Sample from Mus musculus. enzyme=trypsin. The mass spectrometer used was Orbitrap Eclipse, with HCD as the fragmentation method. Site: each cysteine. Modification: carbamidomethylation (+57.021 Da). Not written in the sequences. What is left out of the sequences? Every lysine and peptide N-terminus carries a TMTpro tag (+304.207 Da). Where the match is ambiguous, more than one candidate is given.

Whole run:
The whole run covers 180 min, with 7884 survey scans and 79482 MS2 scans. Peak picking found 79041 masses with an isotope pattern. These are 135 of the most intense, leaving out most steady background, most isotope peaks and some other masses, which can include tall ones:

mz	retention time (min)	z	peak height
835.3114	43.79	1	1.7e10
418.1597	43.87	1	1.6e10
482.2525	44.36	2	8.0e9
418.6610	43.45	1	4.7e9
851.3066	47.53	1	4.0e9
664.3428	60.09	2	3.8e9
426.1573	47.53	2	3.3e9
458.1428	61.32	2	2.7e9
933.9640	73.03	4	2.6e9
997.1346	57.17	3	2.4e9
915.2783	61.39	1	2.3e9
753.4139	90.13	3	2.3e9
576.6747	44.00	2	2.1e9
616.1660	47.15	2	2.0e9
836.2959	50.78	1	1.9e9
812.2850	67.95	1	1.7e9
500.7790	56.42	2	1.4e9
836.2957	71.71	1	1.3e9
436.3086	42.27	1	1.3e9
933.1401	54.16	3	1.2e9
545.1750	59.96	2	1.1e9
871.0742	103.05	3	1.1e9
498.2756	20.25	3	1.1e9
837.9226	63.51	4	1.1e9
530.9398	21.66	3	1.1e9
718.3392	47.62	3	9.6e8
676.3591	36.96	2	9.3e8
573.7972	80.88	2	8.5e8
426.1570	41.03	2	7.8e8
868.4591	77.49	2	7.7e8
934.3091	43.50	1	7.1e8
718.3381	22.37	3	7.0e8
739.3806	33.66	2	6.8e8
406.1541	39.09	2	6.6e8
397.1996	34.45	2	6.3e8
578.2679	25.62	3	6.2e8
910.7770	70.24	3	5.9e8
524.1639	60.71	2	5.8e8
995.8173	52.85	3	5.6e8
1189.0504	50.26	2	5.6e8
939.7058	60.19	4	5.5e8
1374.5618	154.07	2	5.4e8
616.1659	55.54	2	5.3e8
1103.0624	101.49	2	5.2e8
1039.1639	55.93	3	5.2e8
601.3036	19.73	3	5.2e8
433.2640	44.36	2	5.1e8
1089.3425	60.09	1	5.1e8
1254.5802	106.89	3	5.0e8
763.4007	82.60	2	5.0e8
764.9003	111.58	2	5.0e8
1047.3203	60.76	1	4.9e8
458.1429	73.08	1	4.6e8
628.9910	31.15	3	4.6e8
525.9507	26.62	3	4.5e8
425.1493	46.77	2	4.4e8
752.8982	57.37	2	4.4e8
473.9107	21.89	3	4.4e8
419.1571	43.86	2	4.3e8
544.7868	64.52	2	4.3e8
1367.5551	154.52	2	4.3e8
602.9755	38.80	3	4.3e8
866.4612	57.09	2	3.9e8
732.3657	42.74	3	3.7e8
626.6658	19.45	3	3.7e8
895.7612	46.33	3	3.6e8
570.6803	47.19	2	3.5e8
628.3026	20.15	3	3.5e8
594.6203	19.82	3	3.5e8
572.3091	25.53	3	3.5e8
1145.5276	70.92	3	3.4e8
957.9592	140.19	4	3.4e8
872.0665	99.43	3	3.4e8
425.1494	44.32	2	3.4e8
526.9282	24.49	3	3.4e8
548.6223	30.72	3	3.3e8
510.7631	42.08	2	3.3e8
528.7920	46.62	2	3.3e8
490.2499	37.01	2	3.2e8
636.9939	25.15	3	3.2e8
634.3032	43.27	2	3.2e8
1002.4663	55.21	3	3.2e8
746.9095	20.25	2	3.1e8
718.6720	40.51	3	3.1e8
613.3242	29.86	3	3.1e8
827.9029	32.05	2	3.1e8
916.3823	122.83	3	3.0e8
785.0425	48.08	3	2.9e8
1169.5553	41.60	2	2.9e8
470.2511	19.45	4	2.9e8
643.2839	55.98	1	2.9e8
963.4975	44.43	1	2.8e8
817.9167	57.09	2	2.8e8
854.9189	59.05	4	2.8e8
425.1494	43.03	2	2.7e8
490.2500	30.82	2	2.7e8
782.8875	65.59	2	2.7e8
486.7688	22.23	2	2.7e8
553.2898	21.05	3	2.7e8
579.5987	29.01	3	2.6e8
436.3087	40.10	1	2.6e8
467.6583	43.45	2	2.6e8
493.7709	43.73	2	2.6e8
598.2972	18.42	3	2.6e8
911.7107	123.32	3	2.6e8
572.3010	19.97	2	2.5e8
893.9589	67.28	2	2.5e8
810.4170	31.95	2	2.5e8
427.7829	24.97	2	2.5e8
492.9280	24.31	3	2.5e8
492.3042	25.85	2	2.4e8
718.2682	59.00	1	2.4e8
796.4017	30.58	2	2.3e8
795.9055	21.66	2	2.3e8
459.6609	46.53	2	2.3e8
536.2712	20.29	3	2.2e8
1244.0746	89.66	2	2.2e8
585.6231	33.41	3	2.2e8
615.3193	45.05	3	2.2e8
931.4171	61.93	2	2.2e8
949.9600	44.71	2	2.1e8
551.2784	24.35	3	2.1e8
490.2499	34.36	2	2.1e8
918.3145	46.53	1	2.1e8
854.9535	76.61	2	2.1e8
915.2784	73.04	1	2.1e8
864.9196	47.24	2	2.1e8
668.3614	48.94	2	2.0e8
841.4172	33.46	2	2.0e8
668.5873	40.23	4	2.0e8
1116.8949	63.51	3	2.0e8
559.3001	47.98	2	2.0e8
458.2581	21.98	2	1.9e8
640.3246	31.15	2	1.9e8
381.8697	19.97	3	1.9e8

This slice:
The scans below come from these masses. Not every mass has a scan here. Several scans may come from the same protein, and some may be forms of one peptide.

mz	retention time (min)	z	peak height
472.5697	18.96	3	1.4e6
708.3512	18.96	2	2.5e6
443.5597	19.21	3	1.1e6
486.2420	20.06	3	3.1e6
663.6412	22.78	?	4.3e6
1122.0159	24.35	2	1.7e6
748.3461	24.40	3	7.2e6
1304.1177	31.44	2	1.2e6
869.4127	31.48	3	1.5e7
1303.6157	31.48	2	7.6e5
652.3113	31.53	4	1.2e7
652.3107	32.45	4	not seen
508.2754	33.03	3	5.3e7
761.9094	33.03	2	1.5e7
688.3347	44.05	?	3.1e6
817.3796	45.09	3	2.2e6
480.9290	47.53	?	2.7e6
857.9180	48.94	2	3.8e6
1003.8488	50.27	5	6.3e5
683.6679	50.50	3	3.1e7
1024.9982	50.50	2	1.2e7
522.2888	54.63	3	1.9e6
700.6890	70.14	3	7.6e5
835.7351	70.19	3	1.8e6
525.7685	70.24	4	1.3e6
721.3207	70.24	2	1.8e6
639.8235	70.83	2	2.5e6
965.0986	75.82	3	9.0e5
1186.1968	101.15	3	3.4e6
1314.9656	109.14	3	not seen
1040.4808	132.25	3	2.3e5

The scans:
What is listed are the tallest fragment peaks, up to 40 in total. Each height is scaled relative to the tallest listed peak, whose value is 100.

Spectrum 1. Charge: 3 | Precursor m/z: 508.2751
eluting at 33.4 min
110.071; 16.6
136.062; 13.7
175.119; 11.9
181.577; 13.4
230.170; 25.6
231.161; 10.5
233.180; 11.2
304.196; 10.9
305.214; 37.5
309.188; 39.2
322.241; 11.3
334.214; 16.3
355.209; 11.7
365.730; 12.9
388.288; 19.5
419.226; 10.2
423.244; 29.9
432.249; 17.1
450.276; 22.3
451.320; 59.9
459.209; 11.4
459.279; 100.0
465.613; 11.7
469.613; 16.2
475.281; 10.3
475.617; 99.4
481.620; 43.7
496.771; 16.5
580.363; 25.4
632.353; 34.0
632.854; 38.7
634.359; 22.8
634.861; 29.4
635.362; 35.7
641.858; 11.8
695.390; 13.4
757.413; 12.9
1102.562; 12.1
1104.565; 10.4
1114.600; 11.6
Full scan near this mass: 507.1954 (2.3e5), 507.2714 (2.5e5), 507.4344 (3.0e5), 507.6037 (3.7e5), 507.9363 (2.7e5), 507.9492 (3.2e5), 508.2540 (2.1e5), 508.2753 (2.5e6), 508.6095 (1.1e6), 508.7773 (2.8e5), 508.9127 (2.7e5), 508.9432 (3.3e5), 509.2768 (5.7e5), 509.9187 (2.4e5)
What each peak is: y1 (451.320), y2 (580.363), y3 (695.390), b1++ (231.161), b3-H3PO4++ (309.188), b4-H3PO4++ (365.730), b5-H3PO4++ (423.244), p-H3PO4+++ (475.617), whole tag (305.214)
Best candidate: RSS(ph)LDEK (70%) or RS(ph)SLDEK (30%)
The doubt is over which residue is modified.
Protein: Arginine and glutamate-rich protein 1 (Arglu1, Q3UL36)

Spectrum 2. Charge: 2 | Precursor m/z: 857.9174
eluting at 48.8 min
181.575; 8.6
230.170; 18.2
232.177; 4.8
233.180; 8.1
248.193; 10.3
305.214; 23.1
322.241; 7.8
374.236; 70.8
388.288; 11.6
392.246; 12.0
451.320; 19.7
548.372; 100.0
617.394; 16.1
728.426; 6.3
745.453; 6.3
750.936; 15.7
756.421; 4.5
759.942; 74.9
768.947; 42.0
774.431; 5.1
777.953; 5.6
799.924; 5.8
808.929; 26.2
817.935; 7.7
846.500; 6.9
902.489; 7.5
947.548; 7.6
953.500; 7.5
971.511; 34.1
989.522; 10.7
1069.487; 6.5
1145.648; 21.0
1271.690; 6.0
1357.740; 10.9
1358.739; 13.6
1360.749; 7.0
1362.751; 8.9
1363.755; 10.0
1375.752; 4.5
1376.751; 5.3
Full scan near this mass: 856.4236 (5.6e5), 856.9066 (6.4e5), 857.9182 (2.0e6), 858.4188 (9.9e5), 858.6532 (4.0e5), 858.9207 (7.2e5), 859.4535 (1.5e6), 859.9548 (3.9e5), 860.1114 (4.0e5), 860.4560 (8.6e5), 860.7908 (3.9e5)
What each peak is: y1 (451.320), y2 (548.372), y3-H3PO4 (617.394), y4-H3PO4 (745.453), y5-H3PO4 (846.500), y6-H3PO4 (947.548), y8-H3PO4 (1145.648), b5-H3PO4 (774.431), b6-H3PO4 (902.489), b7-H3PO4 (1069.487), p-H3PO4++ (808.929), whole tag (305.214)
Best candidate: S(ph)PTTTQS(ph)PK (95%)
Protein: E3 ubiquitin-protein ligase TRIP12 (Trip12, G5E870)

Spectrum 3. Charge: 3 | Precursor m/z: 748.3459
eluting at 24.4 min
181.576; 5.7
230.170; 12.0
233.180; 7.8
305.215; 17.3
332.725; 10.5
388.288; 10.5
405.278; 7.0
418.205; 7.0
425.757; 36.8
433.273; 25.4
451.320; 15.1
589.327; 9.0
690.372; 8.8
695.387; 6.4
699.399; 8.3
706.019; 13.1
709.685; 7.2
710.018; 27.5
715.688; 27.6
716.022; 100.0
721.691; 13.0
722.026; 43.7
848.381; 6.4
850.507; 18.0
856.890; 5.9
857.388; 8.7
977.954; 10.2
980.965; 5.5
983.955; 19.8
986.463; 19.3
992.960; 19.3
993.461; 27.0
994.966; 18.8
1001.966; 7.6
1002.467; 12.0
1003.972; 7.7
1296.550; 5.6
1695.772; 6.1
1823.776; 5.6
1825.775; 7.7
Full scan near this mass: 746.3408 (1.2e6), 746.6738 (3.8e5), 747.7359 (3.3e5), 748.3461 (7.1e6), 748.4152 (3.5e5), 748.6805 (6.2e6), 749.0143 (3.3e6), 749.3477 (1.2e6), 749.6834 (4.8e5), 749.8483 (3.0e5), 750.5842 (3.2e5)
What each peak is: y1 (451.320), y3++ (332.725), y5 (850.507), y5++ (425.757), b1 (433.273), y13-H3PO4++ (856.890), b3-H3PO4 (589.327), a1 (405.278), p-H3PO4+++ (715.688), whole tag (305.215), y13-H3PO4++ M+1 (857.388)
Best candidate: QSS(ph)SEQCSDGEGRK (40%) or QS(ph)SSEQCSDGEGRK (25%) or QSSS(ph)EQCSDGEGRK (15%) or QSSSEQCS(ph)DGEGRK (5%)
The doubt is over which residue is modified.
Protein: Isoform 2 of TBC1 domain family member 4 (Tbc1d4, Q8BYJ6-2)

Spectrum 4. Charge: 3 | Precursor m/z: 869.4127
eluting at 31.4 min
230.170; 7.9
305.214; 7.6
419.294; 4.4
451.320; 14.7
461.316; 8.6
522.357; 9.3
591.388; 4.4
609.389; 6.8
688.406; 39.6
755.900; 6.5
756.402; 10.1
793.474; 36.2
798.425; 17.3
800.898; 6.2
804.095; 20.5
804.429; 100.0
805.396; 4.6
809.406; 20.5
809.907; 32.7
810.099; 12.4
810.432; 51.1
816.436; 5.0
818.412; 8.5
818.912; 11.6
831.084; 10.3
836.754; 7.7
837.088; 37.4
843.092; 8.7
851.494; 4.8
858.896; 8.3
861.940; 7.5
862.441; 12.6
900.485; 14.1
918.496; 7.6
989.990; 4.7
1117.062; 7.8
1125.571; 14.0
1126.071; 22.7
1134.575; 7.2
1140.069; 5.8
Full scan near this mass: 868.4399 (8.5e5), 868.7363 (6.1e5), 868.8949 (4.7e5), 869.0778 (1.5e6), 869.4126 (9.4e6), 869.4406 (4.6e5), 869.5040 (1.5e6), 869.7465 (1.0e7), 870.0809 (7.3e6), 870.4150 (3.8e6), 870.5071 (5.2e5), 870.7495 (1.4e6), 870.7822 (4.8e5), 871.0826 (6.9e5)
What each peak is: y1 (451.320), y2 (522.357), y3 (609.389), y5 (793.474), b1 (461.316), y11-H3PO4++ (755.900), y13-H3PO4++ (861.940), b4-H3PO4 (688.406), b6-H3PO4 (900.485), a3 (591.388), p-H3PO4+++ (836.754), whole tag (305.214), y11-H3PO4++ M+1 (756.402), y13-H3PO4++ M+1 (862.441)
Best candidate: RSAS(ph)PDYNRTNS(ph)PSSAK (70%) or RSAS(ph)PDYNRT(ph)NSPSSAK (5%) or RS(ph)ASPDYNRTNS(ph)PSSAK (5%)
The doubt is over which residue is modified.
Protein: E3 ubiquitin-protein ligase TRIP12 (Trip12, G5E870)

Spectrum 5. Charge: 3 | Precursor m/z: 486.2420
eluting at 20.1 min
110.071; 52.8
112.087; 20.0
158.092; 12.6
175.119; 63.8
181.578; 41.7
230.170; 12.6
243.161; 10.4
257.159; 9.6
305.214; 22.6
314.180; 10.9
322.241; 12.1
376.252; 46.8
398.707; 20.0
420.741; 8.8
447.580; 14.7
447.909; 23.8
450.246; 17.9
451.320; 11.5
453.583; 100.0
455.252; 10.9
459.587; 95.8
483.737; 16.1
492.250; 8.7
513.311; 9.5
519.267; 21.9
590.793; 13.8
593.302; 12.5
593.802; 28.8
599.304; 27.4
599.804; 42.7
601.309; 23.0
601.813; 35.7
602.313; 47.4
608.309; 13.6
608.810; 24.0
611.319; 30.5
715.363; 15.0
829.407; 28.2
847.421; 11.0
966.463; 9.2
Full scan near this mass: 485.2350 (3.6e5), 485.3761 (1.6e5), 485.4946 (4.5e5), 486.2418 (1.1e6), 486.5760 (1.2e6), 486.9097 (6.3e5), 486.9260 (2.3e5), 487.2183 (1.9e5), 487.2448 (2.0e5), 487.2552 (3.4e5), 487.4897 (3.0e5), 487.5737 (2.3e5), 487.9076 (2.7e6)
What each peak is: y1 (175.119), y3 (450.246), b1 (376.252), b2 (513.311), b2++ (257.159), b3++ (314.180), b5++ (420.741), y1-NH3 (158.092), y4-H3PO4 (519.267), y8-H3PO4++ (492.250), b6-H3PO4++ (455.252), p-H3PO4+++ (453.583), Imm-H (110.071), Imm-R-NH3 (112.087), whole tag (305.214)
Best candidate: AHNGRS(ph)FQR (99%)
Protein: Arachidonate 5-lipoxygenase-activating protein (Alox5ap, P30355)

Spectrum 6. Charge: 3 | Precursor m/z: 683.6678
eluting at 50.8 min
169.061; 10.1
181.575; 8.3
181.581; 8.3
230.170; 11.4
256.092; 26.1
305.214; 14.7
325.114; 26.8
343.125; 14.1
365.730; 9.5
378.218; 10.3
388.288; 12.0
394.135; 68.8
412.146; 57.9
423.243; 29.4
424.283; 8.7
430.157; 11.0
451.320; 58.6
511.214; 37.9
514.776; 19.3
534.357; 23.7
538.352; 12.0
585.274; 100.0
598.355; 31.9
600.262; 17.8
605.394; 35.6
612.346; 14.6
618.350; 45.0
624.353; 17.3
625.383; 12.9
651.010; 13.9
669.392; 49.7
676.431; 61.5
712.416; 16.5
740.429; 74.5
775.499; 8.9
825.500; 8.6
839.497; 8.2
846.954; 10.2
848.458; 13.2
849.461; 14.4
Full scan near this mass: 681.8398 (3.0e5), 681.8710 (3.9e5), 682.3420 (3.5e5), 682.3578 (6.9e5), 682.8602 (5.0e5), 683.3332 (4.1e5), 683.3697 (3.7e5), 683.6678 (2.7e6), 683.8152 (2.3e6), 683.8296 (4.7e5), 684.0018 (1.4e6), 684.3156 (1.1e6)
What each peak is: y1 (451.320), y2 (538.352), y3 (625.383), y4 (712.416), y5 (825.500), b4-H3PO4++ (365.730), b5-H3PO4++ (423.243), p-H3PO4+++ (651.010), whole tag (305.214)
Best candidate: RTVS(ph)DNS(ph)LSSSK (85%) or RT(ph)VSDNS(ph)LSSSK (10%)
The doubt is over which residue is modified.
Protein: Formin-binding protein 1 (Fnbp1, Q80TY0)

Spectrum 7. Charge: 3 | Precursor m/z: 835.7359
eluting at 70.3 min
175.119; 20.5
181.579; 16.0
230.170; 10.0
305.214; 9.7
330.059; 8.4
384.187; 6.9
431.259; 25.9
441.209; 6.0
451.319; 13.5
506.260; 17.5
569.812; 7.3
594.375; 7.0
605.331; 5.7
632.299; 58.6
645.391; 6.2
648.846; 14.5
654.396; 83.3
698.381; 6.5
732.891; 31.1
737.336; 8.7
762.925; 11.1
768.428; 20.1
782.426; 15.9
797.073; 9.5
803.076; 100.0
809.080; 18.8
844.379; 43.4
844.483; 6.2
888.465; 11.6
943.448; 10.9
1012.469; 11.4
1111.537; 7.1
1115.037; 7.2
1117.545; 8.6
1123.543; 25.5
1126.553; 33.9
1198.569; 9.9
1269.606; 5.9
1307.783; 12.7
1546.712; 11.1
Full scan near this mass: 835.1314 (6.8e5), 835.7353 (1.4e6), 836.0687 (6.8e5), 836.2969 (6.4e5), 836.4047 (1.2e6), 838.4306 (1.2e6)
What each peak is: y1 (175.119), y6 (632.299), y8 (844.379), y9 (943.448), b5++ (431.259), b7++ (569.812), b8++ (605.331), b9++ (648.846), b10++ (698.381), y3-NH3 (384.187), y4-NH3 (441.209), y10-H3PO4 (1012.469), y11-H3PO4 (1111.537), y12-H3PO4 (1198.569), y13-H3PO4 (1269.606), y15-H3PO4 (1546.712), b5-NH3 (844.483), b11-H3PO4++ (732.891), b12-H3PO4++ (782.426), b14-H3PO4++ (888.465), p-H3PO4+++ (803.076), whole tag (305.214)
Best candidate: ALRTDYNASVS(ph)VPDSSGPER (90%)
Protein: Heterogeneous nuclear ribonucleoprotein K (Hnrnpk, P61979)

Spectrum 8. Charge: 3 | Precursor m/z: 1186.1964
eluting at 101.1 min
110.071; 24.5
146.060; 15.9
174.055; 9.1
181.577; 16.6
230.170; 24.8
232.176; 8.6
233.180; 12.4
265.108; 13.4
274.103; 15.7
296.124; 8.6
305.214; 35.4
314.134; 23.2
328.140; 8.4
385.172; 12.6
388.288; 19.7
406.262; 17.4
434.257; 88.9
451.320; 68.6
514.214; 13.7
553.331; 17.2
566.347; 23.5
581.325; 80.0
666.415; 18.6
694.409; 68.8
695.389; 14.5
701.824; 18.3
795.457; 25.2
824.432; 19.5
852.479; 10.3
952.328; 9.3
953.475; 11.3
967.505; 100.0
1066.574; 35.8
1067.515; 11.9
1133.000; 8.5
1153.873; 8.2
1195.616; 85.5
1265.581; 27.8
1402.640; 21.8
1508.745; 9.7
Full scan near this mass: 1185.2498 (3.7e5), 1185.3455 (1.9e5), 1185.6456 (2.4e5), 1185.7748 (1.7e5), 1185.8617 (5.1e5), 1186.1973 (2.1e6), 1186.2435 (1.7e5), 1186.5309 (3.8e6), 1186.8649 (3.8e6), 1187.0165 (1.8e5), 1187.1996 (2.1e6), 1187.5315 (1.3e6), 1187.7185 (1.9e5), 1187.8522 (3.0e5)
What each peak is: none made
Best candidate: no peptide assigned

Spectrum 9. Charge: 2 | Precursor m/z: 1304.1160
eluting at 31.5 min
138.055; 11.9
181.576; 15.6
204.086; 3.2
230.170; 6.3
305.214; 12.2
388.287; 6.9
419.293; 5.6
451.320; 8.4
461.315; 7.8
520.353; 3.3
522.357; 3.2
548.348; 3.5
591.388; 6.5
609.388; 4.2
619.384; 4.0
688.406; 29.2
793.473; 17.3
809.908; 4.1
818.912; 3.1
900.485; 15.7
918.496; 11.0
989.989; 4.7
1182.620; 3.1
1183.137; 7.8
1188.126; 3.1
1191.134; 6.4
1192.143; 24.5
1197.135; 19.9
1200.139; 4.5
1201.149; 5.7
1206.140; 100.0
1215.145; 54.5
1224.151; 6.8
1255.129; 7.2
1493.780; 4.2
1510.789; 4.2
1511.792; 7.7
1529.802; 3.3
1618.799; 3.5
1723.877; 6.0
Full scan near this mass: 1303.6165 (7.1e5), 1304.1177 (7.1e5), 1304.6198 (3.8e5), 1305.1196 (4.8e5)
What each peak is: y1 (451.320), y2 (522.357), y3 (609.388), y5 (793.473), b1 (461.315), b2 (548.348), b3 (619.384), y11-H3PO4 (1510.789), b4-H3PO4 (688.406), b6-H3PO4 (900.485), a2 (520.353), a3 (591.388), whole tag (305.214), y11-H3PO4 M+1 (1511.792)
Best candidate: RSAS(ph)PDYNRTNS(ph)PSSAK via the M+1 peak (85%) or RSAS(ph)PDYNRT(ph)NSPSSAK via the M+1 peak (5%)
The doubt is over which residue is modified.
Protein: E3 ubiquitin-protein ligase TRIP12 (Trip12, G5E870)

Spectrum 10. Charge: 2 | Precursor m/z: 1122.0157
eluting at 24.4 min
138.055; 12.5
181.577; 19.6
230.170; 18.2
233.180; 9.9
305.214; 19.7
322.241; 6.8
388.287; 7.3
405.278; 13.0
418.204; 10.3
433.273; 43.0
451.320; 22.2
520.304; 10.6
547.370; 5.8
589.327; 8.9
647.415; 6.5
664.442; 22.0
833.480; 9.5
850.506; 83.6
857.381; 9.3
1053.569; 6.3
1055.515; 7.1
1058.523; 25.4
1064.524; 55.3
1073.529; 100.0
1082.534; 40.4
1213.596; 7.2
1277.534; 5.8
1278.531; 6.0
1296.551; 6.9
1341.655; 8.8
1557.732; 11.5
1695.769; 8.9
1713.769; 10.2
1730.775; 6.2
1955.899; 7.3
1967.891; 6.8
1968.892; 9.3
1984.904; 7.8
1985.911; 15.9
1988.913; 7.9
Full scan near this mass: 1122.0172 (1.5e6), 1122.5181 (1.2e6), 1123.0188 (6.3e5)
What each peak is: y1 (451.320), y3 (664.442), y5 (850.506), b1 (433.273), b2 (520.304), y3-NH3 (647.415), y5-NH3 (833.480), b3-H3PO4 (589.327), a1 (405.278), whole tag (305.214)
Best candidate: QSS(ph)SEQCSDGEGRK (50%) or QSSS(ph)EQCSDGEGRK (25%) or QSSSEQCS(ph)DGEGRK (15%)
The doubt is over which residue is modified.
Protein: Isoform 2 of TBC1 domain family member 4 (Tbc1d4, Q8BYJ6-2)

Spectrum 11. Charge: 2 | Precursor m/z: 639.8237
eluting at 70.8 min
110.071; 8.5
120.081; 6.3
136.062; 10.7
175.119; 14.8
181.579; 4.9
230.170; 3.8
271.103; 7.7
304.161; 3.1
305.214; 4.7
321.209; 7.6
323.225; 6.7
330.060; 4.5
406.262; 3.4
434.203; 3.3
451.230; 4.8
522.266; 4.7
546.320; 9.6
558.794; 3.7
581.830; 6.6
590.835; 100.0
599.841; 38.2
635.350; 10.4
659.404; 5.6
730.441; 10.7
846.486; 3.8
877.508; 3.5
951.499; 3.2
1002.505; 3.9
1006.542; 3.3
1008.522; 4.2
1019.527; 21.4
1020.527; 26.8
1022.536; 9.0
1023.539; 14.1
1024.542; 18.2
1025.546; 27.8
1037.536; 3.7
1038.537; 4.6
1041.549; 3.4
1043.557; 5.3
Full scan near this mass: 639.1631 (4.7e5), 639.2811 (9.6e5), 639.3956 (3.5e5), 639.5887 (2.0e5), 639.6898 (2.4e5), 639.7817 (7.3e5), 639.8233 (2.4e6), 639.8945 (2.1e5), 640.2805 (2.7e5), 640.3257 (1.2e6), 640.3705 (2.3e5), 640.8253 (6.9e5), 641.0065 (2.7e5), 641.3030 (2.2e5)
What each peak is: y1 (175.119), y2 (304.161), y3 (451.230), y4 (522.266), y5 (635.350), b1 (406.262), y3-NH3 (434.203), b3-H3PO4 (546.320), b4-H3PO4 (659.404), b5-H3PO4 (730.441), b6-H3PO4 (877.508), p-H3PO4++ (590.835), Imm-F (120.081), whole tag (305.214)
Best candidate: TGT(ph)LAFER (95%) or T(ph)GTLAFER (5%)
The doubt is over which residue is modified.
Protein: Arachidonate 5-lipoxygenase-activating protein (Alox5ap, P30355)

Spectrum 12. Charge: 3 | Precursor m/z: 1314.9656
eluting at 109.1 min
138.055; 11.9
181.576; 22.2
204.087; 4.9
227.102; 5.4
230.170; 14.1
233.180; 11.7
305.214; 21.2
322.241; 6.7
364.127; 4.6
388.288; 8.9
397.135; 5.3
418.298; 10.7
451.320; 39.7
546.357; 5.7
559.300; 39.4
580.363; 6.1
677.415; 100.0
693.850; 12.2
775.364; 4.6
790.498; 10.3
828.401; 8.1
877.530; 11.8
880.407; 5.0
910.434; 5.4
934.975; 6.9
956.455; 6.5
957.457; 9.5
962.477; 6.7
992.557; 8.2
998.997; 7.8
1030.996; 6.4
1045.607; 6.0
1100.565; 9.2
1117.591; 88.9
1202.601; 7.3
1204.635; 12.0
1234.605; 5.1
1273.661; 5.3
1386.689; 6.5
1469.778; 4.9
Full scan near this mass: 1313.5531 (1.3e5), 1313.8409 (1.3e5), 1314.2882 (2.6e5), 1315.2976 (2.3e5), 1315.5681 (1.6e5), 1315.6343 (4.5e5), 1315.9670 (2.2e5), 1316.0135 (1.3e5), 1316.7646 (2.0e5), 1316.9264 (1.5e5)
What each peak is: y1 (451.320), y2 (580.363), y3 (677.415), y4 (790.498), y5 (877.530), y6 (992.557), y8 (1204.635), b1 (418.298), b2 (546.357), b8 (1117.591), b8++ (559.300), b11 (1386.689), b11++ (693.850), b17++ (1030.996), y9-H3PO4 (1273.661), y11-H3PO4 (1469.778), b8-NH3 (1100.565), int(PE) (227.102), int(PVS(ph)) (364.127), whole tag (305.214)
Best candidate: LQGERGGDPGDEM(ox)GVLEVESPVS(ph)PDDSLPEK (85%)
Protein: Isoform 2 of TBC1 domain family member 4 (Tbc1d4, Q8BYJ6-2) (or a close relative)

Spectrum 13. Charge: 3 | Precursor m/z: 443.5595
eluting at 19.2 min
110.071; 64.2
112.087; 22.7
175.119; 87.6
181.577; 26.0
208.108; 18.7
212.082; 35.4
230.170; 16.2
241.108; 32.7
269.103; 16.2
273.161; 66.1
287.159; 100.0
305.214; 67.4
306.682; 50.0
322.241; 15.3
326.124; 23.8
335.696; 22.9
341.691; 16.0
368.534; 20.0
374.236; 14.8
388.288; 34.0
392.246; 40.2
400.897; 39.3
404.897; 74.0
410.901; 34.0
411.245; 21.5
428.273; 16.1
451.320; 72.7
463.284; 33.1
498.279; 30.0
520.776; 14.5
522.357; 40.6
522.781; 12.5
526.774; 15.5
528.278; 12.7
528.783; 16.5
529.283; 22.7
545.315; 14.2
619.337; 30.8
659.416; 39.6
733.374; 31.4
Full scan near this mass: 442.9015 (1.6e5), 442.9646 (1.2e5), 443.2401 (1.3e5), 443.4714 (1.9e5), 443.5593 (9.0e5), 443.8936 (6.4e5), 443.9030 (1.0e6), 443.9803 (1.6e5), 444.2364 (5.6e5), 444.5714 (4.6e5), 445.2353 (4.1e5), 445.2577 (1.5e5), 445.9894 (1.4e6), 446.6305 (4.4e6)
What each peak is: y1 (175.119), y3 (428.273), y5++ (306.682), b1 (392.246), b2 (463.284), y3-NH3 (411.245), y4-NH3 (498.279), b4-H3PO4 (619.337), p-H3PO4+++ (410.901), Imm-R-NH3 (112.087), whole tag (305.214)
Best candidate: SASS(ph)PSPRR (65%) or SAS(ph)SPSPRR (35%)
The doubt is over which residue is modified.
Protein: E3 ubiquitin-protein ligase TRIP12 (Trip12, G5E870)

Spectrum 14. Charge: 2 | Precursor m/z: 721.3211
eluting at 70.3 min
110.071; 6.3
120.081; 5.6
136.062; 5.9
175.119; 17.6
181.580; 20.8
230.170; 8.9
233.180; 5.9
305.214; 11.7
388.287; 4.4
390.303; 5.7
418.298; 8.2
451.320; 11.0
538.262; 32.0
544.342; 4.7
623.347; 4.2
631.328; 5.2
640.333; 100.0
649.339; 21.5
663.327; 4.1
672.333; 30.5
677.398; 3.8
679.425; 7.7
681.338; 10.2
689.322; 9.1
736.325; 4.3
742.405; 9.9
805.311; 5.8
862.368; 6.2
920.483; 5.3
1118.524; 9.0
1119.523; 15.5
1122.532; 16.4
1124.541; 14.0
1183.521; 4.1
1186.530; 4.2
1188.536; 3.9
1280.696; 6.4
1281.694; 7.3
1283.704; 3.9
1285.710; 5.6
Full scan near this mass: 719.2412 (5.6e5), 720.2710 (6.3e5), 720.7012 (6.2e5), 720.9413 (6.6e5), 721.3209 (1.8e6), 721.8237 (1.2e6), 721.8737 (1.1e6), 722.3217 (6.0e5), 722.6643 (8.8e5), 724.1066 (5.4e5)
What each peak is: y1 (175.119), y4 (538.262), b1 (418.298), y6-CH4SO (736.325), b3-H3PO4 (544.342), a1 (390.303), p-H3PO4++ (672.333), p-CH4SO++ (689.322), Imm-F (120.081), whole tag (305.214)
Best candidate: LGS(ph)M(ox)DSFER (99%)
Protein: Isoform 2 of TBC1 domain family member 4 (Tbc1d4, Q8BYJ6-2) (or a close relative)

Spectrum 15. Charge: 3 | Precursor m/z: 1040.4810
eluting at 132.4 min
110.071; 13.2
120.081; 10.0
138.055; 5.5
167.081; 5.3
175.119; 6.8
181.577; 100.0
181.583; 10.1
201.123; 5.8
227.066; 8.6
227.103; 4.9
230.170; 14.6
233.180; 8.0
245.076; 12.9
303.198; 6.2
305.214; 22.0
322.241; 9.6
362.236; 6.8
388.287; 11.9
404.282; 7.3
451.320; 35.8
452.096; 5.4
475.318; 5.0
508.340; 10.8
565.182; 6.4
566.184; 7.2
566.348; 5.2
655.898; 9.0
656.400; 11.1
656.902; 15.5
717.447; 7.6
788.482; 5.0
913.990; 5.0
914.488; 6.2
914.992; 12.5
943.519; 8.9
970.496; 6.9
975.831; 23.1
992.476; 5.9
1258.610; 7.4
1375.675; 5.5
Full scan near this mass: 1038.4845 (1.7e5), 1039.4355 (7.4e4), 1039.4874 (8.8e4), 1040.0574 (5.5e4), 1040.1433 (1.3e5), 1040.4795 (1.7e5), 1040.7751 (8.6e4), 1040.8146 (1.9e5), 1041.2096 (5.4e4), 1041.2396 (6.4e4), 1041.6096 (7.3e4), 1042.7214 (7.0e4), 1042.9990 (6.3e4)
What each peak is: y1 (451.320), y2 (566.348), b1 (362.236), b2 (475.318), b4 (717.447), b5 (788.482), Imm-H (110.071), Imm-F (120.081), whole tag (305.214)
Best candidate: GILEAAFS(ph)EELTHS(ph)TNCTQDK (20%) or GILEAAFS(ph)EELTHSTNCT(ph)QDK (10%) or GILEAAFSEELTHS(ph)TNCT(ph)QDK (10%) or GILEAAFS(ph)EELT(ph)HSTNCTQDK (10%)
The doubt is over which residue is modified.
Protein: C3a anaphylatoxin chemotactic receptor (C3ar1, O09047), if the peptide is right

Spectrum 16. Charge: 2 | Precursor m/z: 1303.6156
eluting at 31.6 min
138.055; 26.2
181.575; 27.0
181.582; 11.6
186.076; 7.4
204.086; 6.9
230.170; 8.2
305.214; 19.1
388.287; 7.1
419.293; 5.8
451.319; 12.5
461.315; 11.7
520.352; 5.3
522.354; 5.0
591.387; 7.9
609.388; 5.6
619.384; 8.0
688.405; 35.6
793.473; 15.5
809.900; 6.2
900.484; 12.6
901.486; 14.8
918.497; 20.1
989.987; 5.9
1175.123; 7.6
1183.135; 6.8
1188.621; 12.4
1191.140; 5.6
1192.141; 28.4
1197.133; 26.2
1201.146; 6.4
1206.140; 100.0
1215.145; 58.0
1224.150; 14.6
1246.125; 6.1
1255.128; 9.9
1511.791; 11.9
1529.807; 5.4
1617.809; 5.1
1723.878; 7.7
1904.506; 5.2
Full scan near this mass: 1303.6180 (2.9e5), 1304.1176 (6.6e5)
What each peak is: y1 (451.319), y2 (522.354), y3 (609.388), y5 (793.473), b1 (461.315), b3 (619.384), b6 (918.497), b4-H2O (688.405), b6-H2O (900.484), a2 (520.352), a3 (591.387), whole tag (305.214)
Best candidate: RSASPDY(ph)NRTNS(ph)PSSAK (40%) or RSAS(ph)PDYNRTNS(ph)PSSAK (20%) or RSASPDYNRT(ph)NS(ph)PSSAK (15%) or RSASPDY(ph)NRT(ph)NSPSSAK (5%)
The doubt is over which residue is modified.
Protein: E3 ubiquitin-protein ligase TRIP12 (Trip12, G5E870), if the peptide is right

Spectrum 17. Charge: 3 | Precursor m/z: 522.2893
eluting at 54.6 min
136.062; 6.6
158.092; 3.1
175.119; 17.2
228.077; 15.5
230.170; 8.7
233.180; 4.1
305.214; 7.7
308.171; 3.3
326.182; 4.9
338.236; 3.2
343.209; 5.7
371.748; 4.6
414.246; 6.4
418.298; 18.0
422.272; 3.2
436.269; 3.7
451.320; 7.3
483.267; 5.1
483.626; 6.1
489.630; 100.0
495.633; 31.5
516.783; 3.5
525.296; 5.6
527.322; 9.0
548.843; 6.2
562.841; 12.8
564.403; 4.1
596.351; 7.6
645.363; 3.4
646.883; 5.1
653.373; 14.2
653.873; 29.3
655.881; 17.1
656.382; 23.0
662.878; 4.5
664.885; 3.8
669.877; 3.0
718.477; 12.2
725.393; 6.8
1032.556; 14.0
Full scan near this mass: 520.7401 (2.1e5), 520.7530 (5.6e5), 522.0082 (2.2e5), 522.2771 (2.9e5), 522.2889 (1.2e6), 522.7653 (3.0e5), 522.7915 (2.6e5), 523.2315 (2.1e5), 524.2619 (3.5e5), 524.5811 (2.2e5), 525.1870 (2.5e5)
What each peak is: y1 (175.119), y3 (343.209), y4 (414.246), b1 (418.298), b4++ (371.748), b5++ (436.269), y1-NH3 (158.092), y3-NH3 (326.182), y5-H3PO4 (483.267), y6-H3PO4 (596.351), y7-H3PO4 (725.393), y10-H3PO4++ (525.296), b7-H3PO4++ (527.322), b8-H3PO4++ (562.841), b10-H3PO4++ (646.883), p-H3PO4+++ (489.630), whole tag (305.214)
Best candidate: LPARELS(ph)APAR (99%)
Protein: Iron-sulfur cluster assembly enzyme ISCU (Iscu, Q9D7P6)

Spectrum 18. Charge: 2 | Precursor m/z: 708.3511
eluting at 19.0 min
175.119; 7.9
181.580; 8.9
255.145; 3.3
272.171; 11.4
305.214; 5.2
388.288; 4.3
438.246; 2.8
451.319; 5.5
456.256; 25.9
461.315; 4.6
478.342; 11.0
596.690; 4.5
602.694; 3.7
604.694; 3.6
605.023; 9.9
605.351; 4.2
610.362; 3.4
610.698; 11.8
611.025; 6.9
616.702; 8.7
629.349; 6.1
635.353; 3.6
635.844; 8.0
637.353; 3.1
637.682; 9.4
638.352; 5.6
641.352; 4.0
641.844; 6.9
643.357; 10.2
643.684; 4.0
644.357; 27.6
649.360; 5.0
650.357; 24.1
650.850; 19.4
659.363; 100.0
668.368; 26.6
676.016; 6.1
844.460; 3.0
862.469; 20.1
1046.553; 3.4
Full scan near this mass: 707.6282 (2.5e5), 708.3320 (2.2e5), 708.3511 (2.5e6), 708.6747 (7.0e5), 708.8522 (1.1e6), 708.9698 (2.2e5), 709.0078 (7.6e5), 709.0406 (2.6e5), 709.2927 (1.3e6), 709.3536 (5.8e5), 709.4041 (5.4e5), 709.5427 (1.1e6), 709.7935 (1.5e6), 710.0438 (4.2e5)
What each peak is: y1 (175.119), y2 (272.171), y4 (456.256), y2-NH3 (255.145), y4-H2O (438.246), b6-H3PO4 (862.469), b8-H3PO4 (1046.553), p-H3PO4++ (659.363), whole tag (305.214)
Best candidate: SRSASS(ph)PSPR (75%) or S(ph)RSASSPSPR (5%)
The doubt is over which residue is modified.
Protein: E3 ubiquitin-protein ligase TRIP12 (Trip12, G5E870), if the peptide is right

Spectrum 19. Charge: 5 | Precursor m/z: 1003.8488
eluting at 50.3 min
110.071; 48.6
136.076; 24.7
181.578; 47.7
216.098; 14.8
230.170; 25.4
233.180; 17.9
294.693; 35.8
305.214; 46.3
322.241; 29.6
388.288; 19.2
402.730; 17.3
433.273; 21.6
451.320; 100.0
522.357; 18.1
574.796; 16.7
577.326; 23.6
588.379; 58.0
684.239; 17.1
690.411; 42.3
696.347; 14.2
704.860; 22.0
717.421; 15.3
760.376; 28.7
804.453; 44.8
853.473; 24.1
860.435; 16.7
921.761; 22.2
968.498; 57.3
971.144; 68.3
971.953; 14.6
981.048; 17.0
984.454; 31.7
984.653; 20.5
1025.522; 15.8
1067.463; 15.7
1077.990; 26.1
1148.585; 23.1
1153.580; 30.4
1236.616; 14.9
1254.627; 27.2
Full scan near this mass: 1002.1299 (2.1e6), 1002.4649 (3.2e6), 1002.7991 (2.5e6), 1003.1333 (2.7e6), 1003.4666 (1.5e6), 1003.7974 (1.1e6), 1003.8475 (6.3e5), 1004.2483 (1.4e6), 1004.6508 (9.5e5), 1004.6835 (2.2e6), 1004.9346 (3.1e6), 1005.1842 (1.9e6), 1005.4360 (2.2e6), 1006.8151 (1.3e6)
What each peak is: y1 (451.320), y2 (588.379), y2++ (294.693), y3 (717.421), y4 (804.453), y4++ (402.730), y7 (1148.585), y7++ (574.796), y14++ (971.953), y16++ (1077.990), b1 (433.273), b3 (577.326), b4 (690.411), b5 (853.473), b6 (968.498), b7 (1025.522), b8 (1153.580), b9 (1254.627), b10++ (696.347), b11++ (760.376), b13++ (860.435), b9-H2O (1236.616), int(TN) (216.098), Imm-H (110.071), Imm-Y (136.076), whole tag (305.214)
Best candidate: QSGLYDGQTHQTVTNCAQDRES(ph)PDGSYTEEQSQESEHK (75%) or QSGLYDGQTHQTVT(ph)NCAQDRESPDGSYTEEQSQESEHK (5%)
The doubt is over which residue is modified.
Protein: Formin-binding protein 1 (Fnbp1, Q80TY0)

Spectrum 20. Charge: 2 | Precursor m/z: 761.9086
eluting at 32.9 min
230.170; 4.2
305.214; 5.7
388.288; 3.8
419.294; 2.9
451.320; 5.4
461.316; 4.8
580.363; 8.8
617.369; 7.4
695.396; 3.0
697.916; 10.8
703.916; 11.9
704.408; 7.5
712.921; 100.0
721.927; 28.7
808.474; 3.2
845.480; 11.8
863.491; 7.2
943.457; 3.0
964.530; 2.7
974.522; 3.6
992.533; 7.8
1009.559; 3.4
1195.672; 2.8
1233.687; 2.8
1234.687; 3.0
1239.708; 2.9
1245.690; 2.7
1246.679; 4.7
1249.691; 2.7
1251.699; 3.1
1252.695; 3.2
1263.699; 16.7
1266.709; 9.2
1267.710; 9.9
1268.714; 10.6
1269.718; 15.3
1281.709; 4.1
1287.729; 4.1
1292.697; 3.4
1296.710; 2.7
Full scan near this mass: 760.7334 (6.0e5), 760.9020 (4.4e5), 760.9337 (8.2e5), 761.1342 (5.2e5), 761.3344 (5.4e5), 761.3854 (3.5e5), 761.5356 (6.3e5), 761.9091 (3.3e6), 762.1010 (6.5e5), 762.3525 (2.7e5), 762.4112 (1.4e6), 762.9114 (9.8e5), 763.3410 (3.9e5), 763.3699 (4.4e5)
What each peak is: y1 (451.320), y2 (580.363), y3 (695.396), y4 (808.474), b1 (461.316), b5 (943.457), y6-H3PO4 (964.530), b3-H3PO4 (617.369), b5-H3PO4 (845.480), b6-H3PO4 (974.522), p-H3PO4++ (712.921), whole tag (305.214)
Best candidate: RSS(ph)LDEK (60%) or RS(ph)SLDEK (40%)
The doubt is over which residue is modified.
Protein: Arginine and glutamate-rich protein 1 (Arglu1, Q3UL36)

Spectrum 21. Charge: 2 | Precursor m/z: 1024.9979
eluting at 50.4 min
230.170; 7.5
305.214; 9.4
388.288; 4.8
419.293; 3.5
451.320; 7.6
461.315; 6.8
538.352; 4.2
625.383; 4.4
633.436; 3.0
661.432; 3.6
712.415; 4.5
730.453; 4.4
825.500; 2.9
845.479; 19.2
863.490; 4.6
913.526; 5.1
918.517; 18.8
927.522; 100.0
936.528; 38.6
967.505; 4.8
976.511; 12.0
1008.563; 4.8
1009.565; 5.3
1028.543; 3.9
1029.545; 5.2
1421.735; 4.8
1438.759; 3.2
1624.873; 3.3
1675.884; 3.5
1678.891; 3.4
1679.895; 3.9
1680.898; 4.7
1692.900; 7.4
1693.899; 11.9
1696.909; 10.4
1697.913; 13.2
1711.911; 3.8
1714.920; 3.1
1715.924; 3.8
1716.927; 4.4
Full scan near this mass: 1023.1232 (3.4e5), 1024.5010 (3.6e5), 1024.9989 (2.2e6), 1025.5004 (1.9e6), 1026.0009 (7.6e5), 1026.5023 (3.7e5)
The same neutral mass as scan 6, in a different charge state and at about the same time. Recurring here: that scan's y1, y2, y3, y4 and y5.
What each peak is: y1 (451.320), y2 (538.352), y3 (625.383), y4 (712.415), y5 (825.500), b1 (461.315), b3 (661.432), y7-H3PO4 (1008.563), b4-H3PO4 (730.453), b5-H3PO4 (845.479), a3 (633.436), whole tag (305.214), y7-H3PO4 M+1 (1009.565)
Best candidate: RTVS(ph)DNS(ph)LSSSK (95%)
Protein: Formin-binding protein 1 (Fnbp1, Q80TY0)

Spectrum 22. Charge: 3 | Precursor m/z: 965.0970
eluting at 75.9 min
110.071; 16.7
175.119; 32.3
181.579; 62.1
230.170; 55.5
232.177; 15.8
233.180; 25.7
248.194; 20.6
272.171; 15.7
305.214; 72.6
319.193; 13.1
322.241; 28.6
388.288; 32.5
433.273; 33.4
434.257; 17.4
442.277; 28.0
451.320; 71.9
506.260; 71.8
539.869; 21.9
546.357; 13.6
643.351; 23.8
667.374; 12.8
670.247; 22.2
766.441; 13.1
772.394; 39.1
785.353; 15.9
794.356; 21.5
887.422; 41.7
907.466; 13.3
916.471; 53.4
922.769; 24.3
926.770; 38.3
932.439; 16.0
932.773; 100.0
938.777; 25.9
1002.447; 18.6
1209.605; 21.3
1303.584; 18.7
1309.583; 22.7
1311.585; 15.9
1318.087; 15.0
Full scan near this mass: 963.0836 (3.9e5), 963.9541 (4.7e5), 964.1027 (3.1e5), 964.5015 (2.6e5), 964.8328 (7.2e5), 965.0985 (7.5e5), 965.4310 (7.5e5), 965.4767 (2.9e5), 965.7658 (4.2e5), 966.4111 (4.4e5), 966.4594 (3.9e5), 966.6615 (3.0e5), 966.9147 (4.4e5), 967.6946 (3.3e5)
What each peak is: y1 (175.119), y4 (442.277), y6 (643.351), y7 (772.394), y8 (887.422), y9 (1002.447), b1 (433.273), b3 (667.374), b4 (766.441), b8 (1209.605), p-H3PO4+++ (932.439), whole tag (305.214)
Best candidate: QFSVQAEDERES(ph)TDDESNPLGR (50%) or QFSVQAEDEREST(ph)DDESNPLGR (40%)
The doubt is over which residue is modified.
Protein: E3 ubiquitin-protein ligase TRIP12 (Trip12, G5E870)

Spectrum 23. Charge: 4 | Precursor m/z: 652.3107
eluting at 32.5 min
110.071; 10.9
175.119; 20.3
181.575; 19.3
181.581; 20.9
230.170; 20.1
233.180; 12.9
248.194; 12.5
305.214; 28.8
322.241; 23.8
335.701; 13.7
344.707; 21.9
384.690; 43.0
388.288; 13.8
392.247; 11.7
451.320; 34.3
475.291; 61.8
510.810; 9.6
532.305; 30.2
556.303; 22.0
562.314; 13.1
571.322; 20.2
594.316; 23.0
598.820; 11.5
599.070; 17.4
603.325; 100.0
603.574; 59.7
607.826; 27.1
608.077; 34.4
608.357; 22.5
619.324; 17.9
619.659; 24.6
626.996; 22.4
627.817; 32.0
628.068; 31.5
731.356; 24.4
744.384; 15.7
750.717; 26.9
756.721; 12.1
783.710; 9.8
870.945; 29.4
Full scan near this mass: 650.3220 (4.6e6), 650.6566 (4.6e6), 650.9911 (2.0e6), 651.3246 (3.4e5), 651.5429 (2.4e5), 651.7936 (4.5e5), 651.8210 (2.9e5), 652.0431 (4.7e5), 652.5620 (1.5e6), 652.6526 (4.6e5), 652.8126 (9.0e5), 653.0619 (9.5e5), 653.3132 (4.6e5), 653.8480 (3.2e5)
What each peak is: y1 (451.320), y13++ (870.945), b4-H3PO4++ (384.690), p-H3PO4++++ (627.817), whole tag (305.214), p-H3PO4++++ M+1 (628.068)
Best candidate: RS(ph)AS(ph)PDYNRTNSPSSAK (40%) or RSAS(ph)PDYNRTNS(ph)PSSAK (10%)
The doubt is over which residue is modified.
Protein: E3 ubiquitin-protein ligase TRIP12 (Trip12, G5E870), if the peptide is right

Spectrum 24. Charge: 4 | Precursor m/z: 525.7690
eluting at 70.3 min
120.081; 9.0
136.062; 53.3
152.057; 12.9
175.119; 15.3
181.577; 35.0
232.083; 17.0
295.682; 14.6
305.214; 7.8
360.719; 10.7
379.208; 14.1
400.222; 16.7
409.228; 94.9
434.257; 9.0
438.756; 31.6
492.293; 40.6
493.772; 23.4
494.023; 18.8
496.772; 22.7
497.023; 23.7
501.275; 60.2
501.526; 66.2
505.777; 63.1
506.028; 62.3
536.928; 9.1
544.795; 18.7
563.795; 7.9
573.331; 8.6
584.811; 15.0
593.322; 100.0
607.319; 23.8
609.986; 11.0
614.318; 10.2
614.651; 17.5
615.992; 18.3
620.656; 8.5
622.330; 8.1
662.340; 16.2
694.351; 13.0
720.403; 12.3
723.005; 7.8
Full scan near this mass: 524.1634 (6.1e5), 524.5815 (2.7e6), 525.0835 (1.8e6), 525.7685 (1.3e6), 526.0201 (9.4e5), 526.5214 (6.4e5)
What each peak is: y1 (175.119), y3 (379.208), y4 (492.293), y5 (607.319), y6 (720.403), y7++ (438.756), y9++ (544.795), y10++ (593.322), b1 (434.257), b2++ (295.682), b11+++ (536.928), y10-NH3++ (584.811), b2-NH3 (573.331), b5-H3PO4++ (409.228), b8-H3PO4++ (563.795), p-H3PO4++++ (501.275), int(PPDRID) (694.351), Imm-F (120.081), whole tag (305.214), p-H3PO4++++ M+1 (501.526)
Best candidate: ERASS(ph)PPDRIDIFGR (85%) or ERAS(ph)SPPDRIDIFGR (10%)
The doubt is over which residue is modified.
Protein: Arginine and glutamate-rich protein 1 (Arglu1, Q3UL36)

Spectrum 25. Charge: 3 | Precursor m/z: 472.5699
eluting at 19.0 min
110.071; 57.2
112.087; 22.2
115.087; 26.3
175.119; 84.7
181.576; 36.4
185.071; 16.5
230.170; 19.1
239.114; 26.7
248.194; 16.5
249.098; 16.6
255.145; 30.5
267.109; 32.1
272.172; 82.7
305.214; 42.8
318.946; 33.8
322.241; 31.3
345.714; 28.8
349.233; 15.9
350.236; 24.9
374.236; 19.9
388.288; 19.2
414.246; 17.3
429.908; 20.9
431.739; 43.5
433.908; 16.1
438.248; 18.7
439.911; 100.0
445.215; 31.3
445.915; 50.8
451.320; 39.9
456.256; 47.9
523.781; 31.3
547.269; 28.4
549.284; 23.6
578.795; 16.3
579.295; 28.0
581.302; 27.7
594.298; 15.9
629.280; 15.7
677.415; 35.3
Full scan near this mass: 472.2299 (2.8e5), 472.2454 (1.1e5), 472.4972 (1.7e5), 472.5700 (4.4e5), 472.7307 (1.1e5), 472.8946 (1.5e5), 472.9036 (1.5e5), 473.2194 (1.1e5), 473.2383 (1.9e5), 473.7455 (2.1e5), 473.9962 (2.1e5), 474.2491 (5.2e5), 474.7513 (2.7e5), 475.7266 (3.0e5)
What each peak is: y1 (175.119), y2 (272.172), y4 (456.256), y2-NH3 (255.145), y4-H2O (438.248), b6-H3PO4++ (431.739), b8-H3PO4++ (523.781), p-H3PO4+++ (439.911), Imm-R-NH3 (112.087), whole tag (305.214)
Best candidate: SRSASS(ph)PSPR (80%) or SRSAS(ph)SPSPR (5%)
The doubt is over which residue is modified.
Protein: E3 ubiquitin-protein ligase TRIP12 (Trip12, G5E870)

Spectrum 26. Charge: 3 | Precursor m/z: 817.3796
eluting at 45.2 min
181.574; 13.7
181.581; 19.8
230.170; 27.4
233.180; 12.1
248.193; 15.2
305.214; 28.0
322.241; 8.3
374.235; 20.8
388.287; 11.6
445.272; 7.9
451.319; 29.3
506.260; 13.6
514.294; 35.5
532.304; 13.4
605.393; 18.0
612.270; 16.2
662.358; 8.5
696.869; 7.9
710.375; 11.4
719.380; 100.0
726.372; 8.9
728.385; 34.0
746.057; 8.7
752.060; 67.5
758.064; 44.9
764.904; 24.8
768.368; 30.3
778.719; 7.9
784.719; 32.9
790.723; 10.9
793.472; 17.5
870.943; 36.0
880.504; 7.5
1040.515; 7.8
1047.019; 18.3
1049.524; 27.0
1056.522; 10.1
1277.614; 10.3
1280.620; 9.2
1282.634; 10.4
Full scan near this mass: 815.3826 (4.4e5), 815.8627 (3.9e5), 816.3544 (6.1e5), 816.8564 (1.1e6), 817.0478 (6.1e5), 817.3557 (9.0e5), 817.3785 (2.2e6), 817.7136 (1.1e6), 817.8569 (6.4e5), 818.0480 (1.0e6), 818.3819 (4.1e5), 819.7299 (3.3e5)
What each peak is: y1 (451.319), y5 (793.472), y6 (880.504), y11++ (764.904), y13++ (870.943), b2-H3PO4 (445.272), b3-H3PO4 (612.270), p-H3PO4+++ (784.719), whole tag (305.214)
Best candidate: S(ph)AS(ph)PDYNRTNSPSSAK (90%)
Protein: E3 ubiquitin-protein ligase TRIP12 (Trip12, G5E870)

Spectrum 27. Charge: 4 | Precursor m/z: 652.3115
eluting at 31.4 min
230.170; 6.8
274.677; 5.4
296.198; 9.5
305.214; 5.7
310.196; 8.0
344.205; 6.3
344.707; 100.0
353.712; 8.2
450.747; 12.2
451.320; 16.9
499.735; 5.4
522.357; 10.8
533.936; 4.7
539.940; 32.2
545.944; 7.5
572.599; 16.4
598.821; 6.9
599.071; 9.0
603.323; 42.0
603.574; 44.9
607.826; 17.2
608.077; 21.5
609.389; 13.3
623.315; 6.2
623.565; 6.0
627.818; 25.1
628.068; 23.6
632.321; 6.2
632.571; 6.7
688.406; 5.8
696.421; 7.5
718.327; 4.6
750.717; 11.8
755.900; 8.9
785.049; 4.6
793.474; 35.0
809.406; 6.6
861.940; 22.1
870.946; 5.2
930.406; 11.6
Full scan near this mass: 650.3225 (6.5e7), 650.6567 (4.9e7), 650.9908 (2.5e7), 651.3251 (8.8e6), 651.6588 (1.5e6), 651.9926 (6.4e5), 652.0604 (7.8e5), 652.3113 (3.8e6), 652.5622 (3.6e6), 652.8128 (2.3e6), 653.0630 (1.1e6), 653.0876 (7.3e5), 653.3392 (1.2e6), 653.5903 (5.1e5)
What each peak is: y1 (451.320), y2 (522.357), y3 (609.389), y4 (696.421), y5 (793.474), b2++ (274.677), b3++ (310.196), b6++ (499.735), y11-H3PO4++ (755.900), y13-H3PO4++ (861.940), b4-H3PO4 (688.406), b4-H3PO4++ (344.707), b6-H3PO4++ (450.747), p-H3PO4++++ (627.818), whole tag (305.214), p-H3PO4++++ M+1 (628.068)
Best candidate: RSAS(ph)PDYNRTNS(ph)PSSAK (85%) or RSAS(ph)PDYNRT(ph)NSPSSAK (10%)
The doubt is over which residue is modified.
Protein: E3 ubiquitin-protein ligase TRIP12 (Trip12, G5E870)

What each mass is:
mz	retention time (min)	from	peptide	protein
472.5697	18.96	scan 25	SRSASS(ph)PSPR (site uncertain)	Trip12
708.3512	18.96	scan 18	SRSASS(ph)PSPR (uncertain)	Trip12, if the peptide is right
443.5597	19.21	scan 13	SASS(ph)PSPRR (site uncertain)	Trip12
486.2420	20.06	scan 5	AHNGRS(ph)FQR	Alox5ap
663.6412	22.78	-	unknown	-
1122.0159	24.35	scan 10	QSS(ph)SEQCSDGEGRK (site uncertain)	Tbc1d4
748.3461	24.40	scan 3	QSS(ph)SEQCSDGEGRK (site uncertain)	Tbc1d4
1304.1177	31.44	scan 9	RSAS(ph)PDYNRTNS(ph)PSSAK via the M+1 peak (site uncertain)	Trip12
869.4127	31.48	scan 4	RSAS(ph)PDYNRTNS(ph)PSSAK (site uncertain)	Trip12
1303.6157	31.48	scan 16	RSASPDY(ph)NRTNS(ph)PSSAK (only a guess)	Trip12, if the peptide is right
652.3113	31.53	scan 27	RSAS(ph)PDYNRTNS(ph)PSSAK (site uncertain)	Trip12
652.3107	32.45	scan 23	RS(ph)AS(ph)PDYNRTNSPSSAK (only a guess)	Trip12, if the peptide is right
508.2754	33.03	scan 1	RSS(ph)LDEK (site uncertain)	Arglu1
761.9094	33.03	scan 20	RSS(ph)LDEK (site uncertain)	Arglu1
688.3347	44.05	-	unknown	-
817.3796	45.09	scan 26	S(ph)AS(ph)PDYNRTNSPSSAK	Trip12
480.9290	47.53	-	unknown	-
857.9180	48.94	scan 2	S(ph)PTTTQS(ph)PK	Trip12
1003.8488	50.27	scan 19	QSGLYDGQTHQTVTNCAQDRES(ph)PDGSYTEEQSQESEHK (site uncertain)	Fnbp1
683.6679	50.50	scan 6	RTVS(ph)DNS(ph)LSSSK (site uncertain)	Fnbp1
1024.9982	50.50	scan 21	RTVS(ph)DNS(ph)LSSSK	Fnbp1
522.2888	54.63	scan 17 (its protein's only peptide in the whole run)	LPARELS(ph)APAR	Iscu (rests on one peptide)
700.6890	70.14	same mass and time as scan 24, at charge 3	ERASS(ph)PPDRIDIFGR (site uncertain)	Arglu1
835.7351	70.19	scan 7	ALRTDYNASVS(ph)VPDSSGPER	Hnrnpk
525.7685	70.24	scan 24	ERASS(ph)PPDRIDIFGR (site uncertain)	Arglu1
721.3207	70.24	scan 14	LGS(ph)M(ox)DSFER	Tbc1d4 (or a close relative)
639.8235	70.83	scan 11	TGT(ph)LAFER (site uncertain)	Alox5ap
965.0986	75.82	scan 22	QFSVQAEDERES(ph)TDDESNPLGR (site uncertain)	Trip12
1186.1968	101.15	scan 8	unknown	-
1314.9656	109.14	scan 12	LQGERGGDPGDEM(ox)GVLEVESPVS(ph)PDDSLPEK	Tbc1d4 (or a close relative)
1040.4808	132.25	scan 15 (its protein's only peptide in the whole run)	GILEAAFS(ph)EELTHS(ph)TNCTQDK (only a guess)	C3ar1, if the peptide is right (rests on one peptide)

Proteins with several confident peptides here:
- Scans 1, 20 and 24: 2 peptides of Arginine and glutamate-rich protein 1 (Arglu1, Q3UL36). These scans cover residues 71-85 and 90-96 of its 271 residues.
- Scans 2, 4, 9, 13, 22, 25, 26 and 27: 6 peptides of E3 ubiquitin-protein ligase TRIP12 (Trip12, G5E870). These scans cover residues 74-90, 234-244, 1063-1071 and 1398-1419 of its 2025 residues. Scans 16, 18 and 23 may belong here too.
- Scans 3, 10, 12 and 14: 3 peptides of Isoform 2 of TBC1 domain family member 4 (Tbc1d4, Q8BYJ6-2). These scans cover residues 239-269, 593-601 and 678-691 of its 810 residues. 2 of the peptides could also come from a close relative.
- Scans 5 and 11: 2 peptides of Arachidonate 5-lipoxygenase-activating protein (Alox5ap, P30355). These scans cover residues 36-52 of its 161 residues.
- Scans 6, 19 and 21: 2 peptides of Formin-binding protein 1 (Fnbp1, Q80TY0). These scans cover residues 293-304 and 495-532 of its 616 residues.